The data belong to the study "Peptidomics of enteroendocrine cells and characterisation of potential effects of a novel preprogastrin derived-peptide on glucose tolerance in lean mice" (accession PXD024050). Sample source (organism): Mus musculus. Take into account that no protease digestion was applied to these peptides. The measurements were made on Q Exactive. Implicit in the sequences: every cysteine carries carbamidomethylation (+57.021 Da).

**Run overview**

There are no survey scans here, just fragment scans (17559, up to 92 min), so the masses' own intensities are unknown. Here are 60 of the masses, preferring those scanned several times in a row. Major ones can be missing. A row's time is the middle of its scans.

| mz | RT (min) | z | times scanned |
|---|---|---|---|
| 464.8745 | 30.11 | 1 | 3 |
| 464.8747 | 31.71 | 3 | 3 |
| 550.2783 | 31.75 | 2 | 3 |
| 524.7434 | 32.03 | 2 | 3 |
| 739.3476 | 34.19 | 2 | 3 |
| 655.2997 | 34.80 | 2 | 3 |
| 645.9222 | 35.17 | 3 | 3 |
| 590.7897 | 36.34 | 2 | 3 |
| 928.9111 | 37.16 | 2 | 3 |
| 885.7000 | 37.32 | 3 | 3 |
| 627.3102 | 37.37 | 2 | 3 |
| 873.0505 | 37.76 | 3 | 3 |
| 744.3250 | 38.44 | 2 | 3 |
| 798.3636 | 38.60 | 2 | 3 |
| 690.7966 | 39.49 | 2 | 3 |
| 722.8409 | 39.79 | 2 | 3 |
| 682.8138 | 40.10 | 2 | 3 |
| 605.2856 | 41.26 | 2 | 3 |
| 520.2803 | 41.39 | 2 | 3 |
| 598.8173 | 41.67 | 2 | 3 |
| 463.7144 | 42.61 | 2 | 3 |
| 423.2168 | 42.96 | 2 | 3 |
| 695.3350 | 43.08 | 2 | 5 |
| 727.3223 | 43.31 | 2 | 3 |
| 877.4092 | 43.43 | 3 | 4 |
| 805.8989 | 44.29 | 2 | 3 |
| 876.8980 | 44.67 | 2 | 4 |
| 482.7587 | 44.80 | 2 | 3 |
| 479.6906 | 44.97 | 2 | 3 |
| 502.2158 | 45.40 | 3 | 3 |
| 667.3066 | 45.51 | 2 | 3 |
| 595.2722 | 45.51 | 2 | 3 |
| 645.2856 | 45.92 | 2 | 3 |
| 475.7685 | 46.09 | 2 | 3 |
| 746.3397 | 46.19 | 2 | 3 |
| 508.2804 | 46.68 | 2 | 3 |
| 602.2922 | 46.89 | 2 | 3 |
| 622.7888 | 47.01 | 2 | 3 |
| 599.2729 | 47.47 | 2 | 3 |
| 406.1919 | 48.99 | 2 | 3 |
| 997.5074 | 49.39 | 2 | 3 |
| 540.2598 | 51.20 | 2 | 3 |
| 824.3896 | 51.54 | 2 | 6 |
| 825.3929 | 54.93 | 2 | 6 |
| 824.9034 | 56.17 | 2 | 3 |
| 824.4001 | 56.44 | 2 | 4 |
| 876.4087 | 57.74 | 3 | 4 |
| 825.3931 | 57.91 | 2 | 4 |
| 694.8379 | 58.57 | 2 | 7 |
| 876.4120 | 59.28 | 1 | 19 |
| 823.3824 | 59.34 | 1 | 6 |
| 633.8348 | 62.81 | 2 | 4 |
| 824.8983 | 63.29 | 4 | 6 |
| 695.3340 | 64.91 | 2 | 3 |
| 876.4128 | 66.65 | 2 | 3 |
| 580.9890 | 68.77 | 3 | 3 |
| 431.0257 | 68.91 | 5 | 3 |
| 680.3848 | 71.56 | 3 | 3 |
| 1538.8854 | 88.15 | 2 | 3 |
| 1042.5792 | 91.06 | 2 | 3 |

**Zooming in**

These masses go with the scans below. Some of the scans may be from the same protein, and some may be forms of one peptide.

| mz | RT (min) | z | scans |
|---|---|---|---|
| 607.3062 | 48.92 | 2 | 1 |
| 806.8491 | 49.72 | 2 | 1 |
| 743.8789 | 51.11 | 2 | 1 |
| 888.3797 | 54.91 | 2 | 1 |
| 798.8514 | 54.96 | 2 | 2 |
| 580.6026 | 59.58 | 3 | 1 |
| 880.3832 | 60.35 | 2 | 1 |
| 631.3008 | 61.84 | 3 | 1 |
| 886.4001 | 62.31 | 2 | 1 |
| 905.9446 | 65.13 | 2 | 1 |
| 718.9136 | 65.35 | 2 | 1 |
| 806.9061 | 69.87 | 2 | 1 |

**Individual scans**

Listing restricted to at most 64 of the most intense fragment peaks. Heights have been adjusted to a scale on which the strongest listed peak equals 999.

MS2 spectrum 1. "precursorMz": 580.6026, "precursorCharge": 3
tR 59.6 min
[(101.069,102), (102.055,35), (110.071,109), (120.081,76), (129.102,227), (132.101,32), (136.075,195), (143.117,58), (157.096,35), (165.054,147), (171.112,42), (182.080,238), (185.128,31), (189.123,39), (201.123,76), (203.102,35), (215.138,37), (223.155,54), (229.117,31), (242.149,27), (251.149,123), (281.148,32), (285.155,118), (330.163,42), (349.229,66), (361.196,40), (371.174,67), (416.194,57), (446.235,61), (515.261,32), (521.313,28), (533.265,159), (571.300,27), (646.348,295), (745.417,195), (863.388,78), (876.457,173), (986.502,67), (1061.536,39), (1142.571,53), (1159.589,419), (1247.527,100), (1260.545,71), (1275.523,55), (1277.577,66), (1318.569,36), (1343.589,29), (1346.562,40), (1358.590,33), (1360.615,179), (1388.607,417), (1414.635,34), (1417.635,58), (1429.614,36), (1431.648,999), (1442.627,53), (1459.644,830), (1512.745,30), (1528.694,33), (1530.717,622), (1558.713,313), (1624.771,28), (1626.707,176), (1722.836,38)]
Best match: IGGSERCPRCSQAVY
Confidence in the match: 0.90
Peak annotations: 101.07 -> immonium Q; 102.06 -> immonium E; 136.08 -> immonium Y; 143.12 -> a2; 171.11 -> b2; 182.08 -> y1; 281.15 -> y2; 1260.55 -> b11; 1360.62 -> a12; 1388.61 -> b12; 1431.65 -> a13; 1442.63 -> b13-NH3; 1459.64 -> b13; 1530.72 -> a14; 1558.71 -> b14; 1626.71 -> y14

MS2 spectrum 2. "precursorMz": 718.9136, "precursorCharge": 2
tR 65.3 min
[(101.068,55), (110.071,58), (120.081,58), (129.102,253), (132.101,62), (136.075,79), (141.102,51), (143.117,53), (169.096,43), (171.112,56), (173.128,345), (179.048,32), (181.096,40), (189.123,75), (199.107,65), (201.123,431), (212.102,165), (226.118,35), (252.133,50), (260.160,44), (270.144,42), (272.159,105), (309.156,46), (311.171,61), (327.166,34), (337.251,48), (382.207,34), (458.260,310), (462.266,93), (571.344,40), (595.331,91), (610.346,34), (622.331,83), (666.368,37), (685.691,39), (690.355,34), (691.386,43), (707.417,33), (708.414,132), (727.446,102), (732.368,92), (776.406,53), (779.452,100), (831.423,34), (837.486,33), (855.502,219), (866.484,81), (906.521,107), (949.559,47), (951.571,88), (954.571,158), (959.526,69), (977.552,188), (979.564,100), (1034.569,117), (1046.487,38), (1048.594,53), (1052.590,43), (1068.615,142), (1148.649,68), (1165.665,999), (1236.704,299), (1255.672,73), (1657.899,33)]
Best match: TVAPNVQRIPTAGI
Confidence in the match: 0.99
Peak annotations: 132.10 -> y1; 141.10 -> int AP-CO; 169.10 -> int AP; 171.11 -> y2-H2O; 173.13 -> a2; 181.10 -> int PT-H2O; 189.12 -> y2; 199.11 -> int PT; 201.12 -> b2; 212.10 -> int PN; 252.13 -> int PTA-H2O; 260.16 -> y3; 270.14 -> int PTA; 272.16 -> b3; 311.17 -> int PNV; 327.17 -> int PTAG; 382.21 -> int VAPN; 458.26 -> y5; 571.34 -> y6; 595.33 -> int PNVQR; 610.35 -> y12-NH3^2; 708.41 -> int PNVQRI; 727.45 -> y7; 837.49 -> y8-H2O; 855.50 -> y8; 866.48 -> b8; 951.57 -> a9; 954.57 -> y9; 979.56 -> b9; 1068.62 -> y10; 1148.65 -> y11-NH3; 1165.67 -> y11; 1236.70 -> y12

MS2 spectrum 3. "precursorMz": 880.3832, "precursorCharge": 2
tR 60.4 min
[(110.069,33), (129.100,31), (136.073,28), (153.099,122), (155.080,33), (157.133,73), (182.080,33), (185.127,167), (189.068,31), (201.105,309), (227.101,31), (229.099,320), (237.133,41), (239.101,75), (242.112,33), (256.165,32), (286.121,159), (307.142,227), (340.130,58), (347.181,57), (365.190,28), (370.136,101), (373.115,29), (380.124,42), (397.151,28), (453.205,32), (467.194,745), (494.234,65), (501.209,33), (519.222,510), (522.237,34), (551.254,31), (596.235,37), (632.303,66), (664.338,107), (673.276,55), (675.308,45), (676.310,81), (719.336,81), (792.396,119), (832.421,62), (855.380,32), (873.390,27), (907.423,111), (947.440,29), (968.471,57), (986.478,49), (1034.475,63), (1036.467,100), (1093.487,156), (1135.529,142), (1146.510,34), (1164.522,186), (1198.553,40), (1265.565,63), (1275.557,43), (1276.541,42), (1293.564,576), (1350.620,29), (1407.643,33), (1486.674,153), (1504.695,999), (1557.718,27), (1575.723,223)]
Best match: HVQEGLQDEGAEPMGY
Confidence in the match: 0.99
Peak annotations: 110.07 -> immonium H; 136.07 -> immonium Y; 182.08 -> y1; 237.13 -> b2; 239.10 -> y2; 286.12 -> int PMG; 347.18 -> b3-H2O; 365.19 -> b3; 467.19 -> y4; 494.23 -> b4; 551.25 -> b5; 596.24 -> y5; 664.34 -> b6; 792.40 -> b7; 907.42 -> b8; 1036.47 -> b9; 1093.49 -> b10; 1146.51 -> b11-H2O; 1164.52 -> b11; 1265.57 -> a12; 1275.56 -> b12-H2O; 1276.54 -> b12-NH3; 1293.56 -> b12
Apparently also in the isolation window: ALAPGSQTSDLSLPDCK, 2+, precursor 880.43. Ions: 185.13 -> b2; 256.17 -> b3; 307.14 -> y2; 519.22 -> y4; 632.30 -> y5; 719.34 -> y6; 832.42 -> y7; 947.44 -> y8; 1034.48 -> y9; 1135.53 -> y10; 1350.62 -> y12; 1407.64 -> y13; 1504.70 -> y14; 1575.72 -> y15

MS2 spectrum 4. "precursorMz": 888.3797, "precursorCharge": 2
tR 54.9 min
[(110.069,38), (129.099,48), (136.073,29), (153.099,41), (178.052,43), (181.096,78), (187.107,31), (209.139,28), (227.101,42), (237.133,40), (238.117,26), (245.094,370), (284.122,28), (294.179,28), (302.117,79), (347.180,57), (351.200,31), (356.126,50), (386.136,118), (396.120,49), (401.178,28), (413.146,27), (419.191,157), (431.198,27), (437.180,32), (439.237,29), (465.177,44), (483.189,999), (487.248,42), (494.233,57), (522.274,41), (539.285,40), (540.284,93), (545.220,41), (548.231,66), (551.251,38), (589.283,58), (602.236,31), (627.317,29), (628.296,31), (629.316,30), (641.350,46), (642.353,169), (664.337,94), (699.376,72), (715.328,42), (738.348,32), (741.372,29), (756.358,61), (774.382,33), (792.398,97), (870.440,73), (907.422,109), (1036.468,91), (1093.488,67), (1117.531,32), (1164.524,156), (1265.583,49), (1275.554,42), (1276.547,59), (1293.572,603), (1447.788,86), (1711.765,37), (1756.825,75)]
Compared with scan 3, the neutral mass is about 15.99 Da heavier. Shared peaks include that scan's b5, b6, b7, b8, b9, b10, b11 and b12. Moved by the same mass: that scan's y4 to 483.19.
Best match: HVQEGLQDEGAEPM[Oxidation]GY
Confidence in the match: 0.99
Peak annotations: 110.07 -> immonium H; 209.14 -> a2; 227.10 -> int EP; 237.13 -> b2; 245.09 -> int PM[Oxidation]; 302.12 -> int PM[Oxidation]G; 347.18 -> b3-H2O; 386.14 -> y3; 419.19 -> y4-CH4SO; 465.18 -> y4-H2O; 483.19 -> y4; 494.23 -> b4; 548.23 -> y5-CH4SO; 551.25 -> b5; 664.34 -> b6; 774.38 -> b7-H2O; 792.40 -> b7; 907.42 -> b8; 1036.47 -> b9; 1093.49 -> b10; 1164.52 -> b11; 1275.55 -> b12-H2O; 1276.55 -> b12-NH3; 1293.57 -> b12

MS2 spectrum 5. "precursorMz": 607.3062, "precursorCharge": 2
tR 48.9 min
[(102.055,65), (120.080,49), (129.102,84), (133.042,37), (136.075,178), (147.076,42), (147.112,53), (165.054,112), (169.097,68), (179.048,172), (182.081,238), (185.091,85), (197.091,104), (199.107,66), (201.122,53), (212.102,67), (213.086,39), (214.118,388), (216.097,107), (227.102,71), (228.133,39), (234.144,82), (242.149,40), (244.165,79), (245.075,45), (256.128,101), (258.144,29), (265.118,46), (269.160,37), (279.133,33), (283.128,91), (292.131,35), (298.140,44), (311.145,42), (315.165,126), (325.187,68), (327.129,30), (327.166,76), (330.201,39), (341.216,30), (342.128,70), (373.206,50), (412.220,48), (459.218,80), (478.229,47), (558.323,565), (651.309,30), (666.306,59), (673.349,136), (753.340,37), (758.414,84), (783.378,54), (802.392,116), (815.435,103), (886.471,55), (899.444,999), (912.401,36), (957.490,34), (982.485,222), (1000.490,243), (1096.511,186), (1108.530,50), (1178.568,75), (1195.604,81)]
Best match: VNTPEDPNLSK
Confidence in the match: 0.99
Peak annotations: 102.06 -> immonium E; 129.10 -> y1-H2O; 147.11 -> y1; 185.09 -> int DP-CO; 197.09 -> b2-NH3; 199.11 -> int TP; 201.12 -> int LS; 212.10 -> int PN; 213.09 -> int DP; 214.12 -> b2; 216.10 -> int NT; 227.10 -> int PE; 228.13 -> int NL; 234.14 -> y2; 245.08 -> int ED; 298.14 -> b3-NH3; 315.17 -> b3; 325.19 -> int PNL; 327.13 -> int DPN; 330.20 -> y3-NH3; 342.13 -> int PED; 412.22 -> b4; 558.32 -> y5; 666.31 -> int PEDPNL; 673.35 -> y6; 753.34 -> b7; 802.39 -> y7; 899.44 -> y8; 982.49 -> y9-H2O; 1000.49 -> y9

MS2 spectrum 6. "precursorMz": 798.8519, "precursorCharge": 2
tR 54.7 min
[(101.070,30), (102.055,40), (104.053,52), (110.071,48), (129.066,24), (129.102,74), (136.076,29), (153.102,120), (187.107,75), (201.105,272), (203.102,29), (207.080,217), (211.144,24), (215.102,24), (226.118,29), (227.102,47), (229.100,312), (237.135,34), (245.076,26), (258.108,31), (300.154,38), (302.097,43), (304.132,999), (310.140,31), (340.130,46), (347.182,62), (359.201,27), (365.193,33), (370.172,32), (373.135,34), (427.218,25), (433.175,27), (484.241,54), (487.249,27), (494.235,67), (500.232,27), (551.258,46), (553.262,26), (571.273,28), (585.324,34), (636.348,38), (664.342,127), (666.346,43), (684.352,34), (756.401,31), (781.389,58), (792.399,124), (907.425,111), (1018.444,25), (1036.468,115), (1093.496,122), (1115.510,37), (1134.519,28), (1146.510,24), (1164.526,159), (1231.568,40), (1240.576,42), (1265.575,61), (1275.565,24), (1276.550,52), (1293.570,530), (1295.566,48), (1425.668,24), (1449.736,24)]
Compared with scan 3, the neutral mass is about 163.06 Da lighter. Shared peaks include scan 3's b5, b6, b7, b8, b9, b10, b11 and b12. Shifted by that mass: that scan's y4 to 304.13 (y3 here), y5 to 433.18 (y4 here).
Best match: HVQEGLQDEGAEPMG
Confidence in the match: 0.99
Peak annotations: 101.07 -> immonium Q; 102.06 -> immonium E; 104.05 -> immonium M; 110.07 -> immonium H; 129.07 -> int GA; 201.11 -> int PM-CO; 207.08 -> y2; 227.10 -> int EP; 229.10 -> int PM; 237.14 -> b2; 245.08 -> int DE; 258.11 -> int QE; 300.15 -> int EGL; 302.10 -> int DEG; 304.13 -> y3; 347.18 -> b3-H2O; 365.19 -> b3; 373.14 -> int QDE; 433.18 -> y4; 494.24 -> b4; 551.26 -> b5; 636.35 -> a6; 664.34 -> b6; 792.40 -> b7; 907.43 -> b8; 1036.47 -> b9; 1093.50 -> b10; 1146.51 -> b11-H2O; 1164.53 -> b11; 1265.58 -> a12; 1275.57 -> b12-H2O; 1276.55 -> b12-NH3; 1293.57 -> b12

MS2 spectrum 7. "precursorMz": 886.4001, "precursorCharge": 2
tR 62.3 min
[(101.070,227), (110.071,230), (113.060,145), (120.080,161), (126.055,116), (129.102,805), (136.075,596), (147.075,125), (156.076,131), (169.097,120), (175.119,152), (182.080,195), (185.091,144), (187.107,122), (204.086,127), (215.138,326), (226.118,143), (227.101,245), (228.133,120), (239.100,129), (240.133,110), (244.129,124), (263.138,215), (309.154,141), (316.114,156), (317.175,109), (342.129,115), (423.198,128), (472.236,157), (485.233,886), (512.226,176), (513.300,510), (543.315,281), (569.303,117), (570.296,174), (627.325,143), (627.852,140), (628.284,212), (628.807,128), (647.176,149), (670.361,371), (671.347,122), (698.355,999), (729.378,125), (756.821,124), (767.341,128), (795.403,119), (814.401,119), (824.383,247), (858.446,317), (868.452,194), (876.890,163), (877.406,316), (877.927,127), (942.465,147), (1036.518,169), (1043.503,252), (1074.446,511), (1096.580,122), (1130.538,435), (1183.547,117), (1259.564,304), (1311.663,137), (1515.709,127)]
Best match: RAGLGDGAPPGSYGNYGY
Confidence in the match: 0.90
Peak annotations: 136.08 -> immonium Y; 182.08 -> y1; 226.12 -> int GAP; 228.13 -> int GLG; 239.10 -> y2; 570.30 -> b6; 627.33 -> b7; 628.81 -> b14^2; 670.36 -> a8; 698.36 -> b8; 767.34 -> b16^2; 795.40 -> b9; 877.41 -> precursor-H2O^2; 1036.52 -> b12; 1074.45 -> y10; 1515.71 -> b16-H2O

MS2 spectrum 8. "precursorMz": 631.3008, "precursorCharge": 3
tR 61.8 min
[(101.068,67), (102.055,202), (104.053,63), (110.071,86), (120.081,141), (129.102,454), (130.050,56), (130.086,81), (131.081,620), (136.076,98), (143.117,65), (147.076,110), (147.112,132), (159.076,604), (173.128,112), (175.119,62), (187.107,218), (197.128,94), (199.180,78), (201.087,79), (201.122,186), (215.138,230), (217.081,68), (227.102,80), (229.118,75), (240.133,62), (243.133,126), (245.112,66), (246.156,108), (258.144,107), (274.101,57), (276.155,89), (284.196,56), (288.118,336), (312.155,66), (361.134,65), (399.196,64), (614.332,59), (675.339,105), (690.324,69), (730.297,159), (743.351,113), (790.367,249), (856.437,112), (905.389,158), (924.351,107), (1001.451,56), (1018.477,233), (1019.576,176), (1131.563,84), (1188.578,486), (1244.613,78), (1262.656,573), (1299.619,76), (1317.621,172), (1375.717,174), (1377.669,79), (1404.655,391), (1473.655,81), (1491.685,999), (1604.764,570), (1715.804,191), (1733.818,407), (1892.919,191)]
Best match: SAELSSEGILDDRNEEK
Confidence in the match: 0.99
Peak annotations: 102.06 -> immonium E; 129.10 -> y1-H2O; 130.09 -> y1-NH3; 131.08 -> a2; 147.11 -> y1; 159.08 -> b2; 173.13 -> int LS-CO; 201.09 -> int AE; 201.12 -> int LS; 215.14 -> int EL-CO; 217.08 -> int SE; 229.12 -> int LD; 243.13 -> int EL; 258.14 -> y2-H2O; 274.10 -> int SEG; 276.16 -> y2; 284.20 -> int GIL; 288.12 -> b3; 361.13 -> int SSEG; 675.34 -> y5; 790.37 -> y6; 905.39 -> y7; 1001.45 -> y8-NH3; 1018.48 -> y8; 1131.56 -> y9; 1188.58 -> y10; 1299.62 -> y11-H2O; 1317.62 -> y11; 1404.66 -> y12; 1491.69 -> y13; 1604.76 -> y14; 1715.80 -> y15-H2O; 1733.82 -> y15

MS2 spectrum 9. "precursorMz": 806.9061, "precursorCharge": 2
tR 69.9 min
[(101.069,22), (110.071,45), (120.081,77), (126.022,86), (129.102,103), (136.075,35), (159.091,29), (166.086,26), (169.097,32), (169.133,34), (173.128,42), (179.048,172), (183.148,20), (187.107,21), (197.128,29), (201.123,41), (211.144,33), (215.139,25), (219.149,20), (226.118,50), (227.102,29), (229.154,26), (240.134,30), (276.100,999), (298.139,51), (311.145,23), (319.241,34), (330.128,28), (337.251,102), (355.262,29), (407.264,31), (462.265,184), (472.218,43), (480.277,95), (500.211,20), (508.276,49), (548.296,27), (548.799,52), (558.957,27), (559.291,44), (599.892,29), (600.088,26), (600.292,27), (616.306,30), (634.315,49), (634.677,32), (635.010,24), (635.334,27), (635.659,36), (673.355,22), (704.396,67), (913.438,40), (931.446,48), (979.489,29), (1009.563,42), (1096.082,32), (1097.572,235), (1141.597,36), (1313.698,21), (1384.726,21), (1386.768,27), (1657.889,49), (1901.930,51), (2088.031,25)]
Best match: VTGTQFPEAPLPVPC
Confidence in the match: 0.90
Peak annotations: 120.08 -> immonium F; 169.10 -> int AP; 169.13 -> int PV-CO; 173.13 -> a2; 179.05 -> y1; 183.15 -> int PL-CO; 197.13 -> int PV; 201.12 -> b2; 211.14 -> int PL; 227.10 -> int PE; 240.13 -> b3-H2O; 276.10 -> y2; 298.14 -> int PEA; 407.26 -> int PLPV; 472.22 -> y4; 508.28 -> int PEAPL; 616.31 -> b6-H2O; 634.32 -> b6; 913.44 -> b9-H2O; 931.45 -> b9; 979.49 -> y9; 1141.60 -> b11

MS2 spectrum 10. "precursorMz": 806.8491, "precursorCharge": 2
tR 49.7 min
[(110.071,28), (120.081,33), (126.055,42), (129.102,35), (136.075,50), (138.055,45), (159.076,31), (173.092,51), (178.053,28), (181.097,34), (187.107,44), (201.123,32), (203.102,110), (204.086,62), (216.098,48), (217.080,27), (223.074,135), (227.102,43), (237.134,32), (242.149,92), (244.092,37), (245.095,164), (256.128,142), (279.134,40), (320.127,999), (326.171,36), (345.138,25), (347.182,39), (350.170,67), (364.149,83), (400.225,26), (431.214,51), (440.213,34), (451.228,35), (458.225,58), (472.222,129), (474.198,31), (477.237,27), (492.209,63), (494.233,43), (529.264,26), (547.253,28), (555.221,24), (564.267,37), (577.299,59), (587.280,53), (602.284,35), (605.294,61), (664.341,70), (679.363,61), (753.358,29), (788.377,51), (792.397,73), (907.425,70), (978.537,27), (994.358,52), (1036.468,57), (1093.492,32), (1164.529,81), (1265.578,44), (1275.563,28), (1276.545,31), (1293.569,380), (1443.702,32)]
Relative to scan 6, this peptide measures about 15.99 Da heavier. The peaks in common include that scan's b4, b6, b7, b8, b9, b10, b11 and b12. Shifted by that mass: that scan's y2 to 223.07, y3 to 320.13.
Best match: HVQEGLQDEGAEPM[Oxidation]G
Confidence in the match: 0.99
Peak annotations: 110.07 -> immonium H; 159.08 -> y2-CH4SO; 216.10 -> int QD-CO; 223.07 -> y2; 227.10 -> int EP; 237.13 -> b2; 242.15 -> int LQ; 244.09 -> int QD; 245.10 -> int PM[Oxidation]; 256.13 -> y3-CH4SO; 320.13 -> y3; 347.18 -> b3-H2O; 494.23 -> b4; 547.25 -> b10^2; 664.34 -> b6; 792.40 -> b7; 907.43 -> b8; 1036.47 -> b9; 1093.49 -> b10; 1164.53 -> b11; 1265.58 -> a12; 1275.56 -> b12-H2O; 1276.55 -> b12-NH3; 1293.57 -> b12

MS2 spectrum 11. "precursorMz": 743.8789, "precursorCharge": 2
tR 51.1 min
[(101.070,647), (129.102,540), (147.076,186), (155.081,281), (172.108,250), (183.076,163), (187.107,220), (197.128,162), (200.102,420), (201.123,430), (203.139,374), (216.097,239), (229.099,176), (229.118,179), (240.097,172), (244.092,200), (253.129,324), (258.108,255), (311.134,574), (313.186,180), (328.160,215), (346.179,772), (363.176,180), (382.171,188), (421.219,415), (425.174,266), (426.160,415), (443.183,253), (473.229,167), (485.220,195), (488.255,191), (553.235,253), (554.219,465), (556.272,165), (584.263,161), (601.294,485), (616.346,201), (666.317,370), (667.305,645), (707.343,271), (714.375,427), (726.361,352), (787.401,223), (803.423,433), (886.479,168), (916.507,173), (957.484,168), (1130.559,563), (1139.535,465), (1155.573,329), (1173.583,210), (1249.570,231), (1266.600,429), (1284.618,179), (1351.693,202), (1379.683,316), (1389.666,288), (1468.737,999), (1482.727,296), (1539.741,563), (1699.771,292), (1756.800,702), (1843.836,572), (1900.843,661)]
Best match: QAQDQIKSQEQLA
Confidence in the match: 0.99
Peak annotations: 101.07 -> a1; 172.11 -> a2; 183.08 -> b2-NH3; 200.10 -> b2; 203.14 -> y2; 311.13 -> b3-NH3; 313.19 -> y3-H2O; 328.16 -> b3; 425.17 -> b4-H2O; 426.16 -> b4-NH3; 443.18 -> b4; 553.24 -> b5-H2O; 554.22 -> b5-NH3; 666.32 -> b6-H2O; 667.31 -> b6-NH3; 803.42 -> y7; 916.51 -> y8; 1139.54 -> b10-NH3; 1266.60 -> b11-H2O; 1284.62 -> b11; 1379.68 -> b12-H2O

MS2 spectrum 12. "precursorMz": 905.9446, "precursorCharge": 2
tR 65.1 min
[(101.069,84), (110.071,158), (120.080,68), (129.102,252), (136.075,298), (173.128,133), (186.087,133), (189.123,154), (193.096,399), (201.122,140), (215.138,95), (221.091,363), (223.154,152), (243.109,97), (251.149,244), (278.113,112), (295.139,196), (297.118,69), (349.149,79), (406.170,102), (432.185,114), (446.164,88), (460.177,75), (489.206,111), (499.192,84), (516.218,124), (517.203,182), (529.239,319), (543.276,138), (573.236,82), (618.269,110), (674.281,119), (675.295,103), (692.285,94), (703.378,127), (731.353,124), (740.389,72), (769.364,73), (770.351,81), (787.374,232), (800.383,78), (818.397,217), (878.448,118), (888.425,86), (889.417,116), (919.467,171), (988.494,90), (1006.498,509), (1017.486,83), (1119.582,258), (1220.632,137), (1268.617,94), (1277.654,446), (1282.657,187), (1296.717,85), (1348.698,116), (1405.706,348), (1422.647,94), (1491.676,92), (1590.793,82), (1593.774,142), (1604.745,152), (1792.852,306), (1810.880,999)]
Best match: GYGQGAGTLSTDKGESLGI
Confidence in the match: 0.99
Peak annotations: 136.08 -> immonium Y; 173.13 -> int LS-CO; 186.09 -> int GQ; 189.12 -> y2; 193.10 -> a2; 201.12 -> int LS; 215.14 -> int TL; 221.09 -> b2; 243.11 -> int GQG; 278.11 -> b3; 349.15 -> int YGQ; 406.17 -> b4; 446.16 -> b5-NH3; 516.22 -> b6-H2O; 517.20 -> b6-NH3; 573.24 -> b7-H2O; 674.28 -> b8-H2O; 787.37 -> b9-H2O; 919.47 -> y9; 988.49 -> y10-H2O; 1006.50 -> y10; 1119.58 -> y11; 1220.63 -> y12; 1277.65 -> y13; 1348.70 -> y14; 1405.71 -> y15; 1422.65 -> b15; 1491.68 -> b16-H2O; 1590.79 -> y17; 1604.75 -> b17-H2O; 1810.88 -> precursor

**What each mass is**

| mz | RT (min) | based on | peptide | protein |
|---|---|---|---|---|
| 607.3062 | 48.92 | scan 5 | VNTPEDPNLSK | Ephx2 |
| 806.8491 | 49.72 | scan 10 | HVQEGLQDEGAEPM[Oxidation]G | Ezr |
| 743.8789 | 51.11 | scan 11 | QAQDQIKSQEQLA | Ezr |
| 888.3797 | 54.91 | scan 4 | HVQEGLQDEGAEPM[Oxidation]GY | Ezr |
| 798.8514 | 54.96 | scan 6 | HVQEGLQDEGAEPMG | Ezr |
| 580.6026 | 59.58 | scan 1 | IGGSERCPRCSQAVY | Csrp1 |
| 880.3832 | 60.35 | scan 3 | HVQEGLQDEGAEPMGY | Ezr |
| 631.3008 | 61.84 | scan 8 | SAELSSEGILDDRNEEK | Ezr |
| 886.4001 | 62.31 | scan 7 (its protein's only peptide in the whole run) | RAGLGDGAPPGSYGNYGY | Bet1 (rests on one peptide) |
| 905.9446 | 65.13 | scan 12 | GYGQGAGTLSTDKGESLGI | Csrp1 |
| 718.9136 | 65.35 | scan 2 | TVAPNVQRIPTAGI | Rbm47 |
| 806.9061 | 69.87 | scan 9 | VTGTQFPEAPLPVPC | Ephx2 |

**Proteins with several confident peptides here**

- Scans 1 and 12: 2 peptides of Cysteine and glycine-rich protein 1 (Csrp1, P97315). These scans cover residues 72-90 and 113-127 of its 193 residues.
- Scans 3, 4, 6, 8, 10 and 11: 4 peptides of Ezrin (Ezr, P26040). These scans cover residues 406-418 and 484-516 of its 586 residues.
- Scans 5 and 9: 2 peptides of Bifunctional epoxide hydrolase 2 (Ephx2, P34914). These scans cover residues 216-230 and 429-439 of its 554 residues.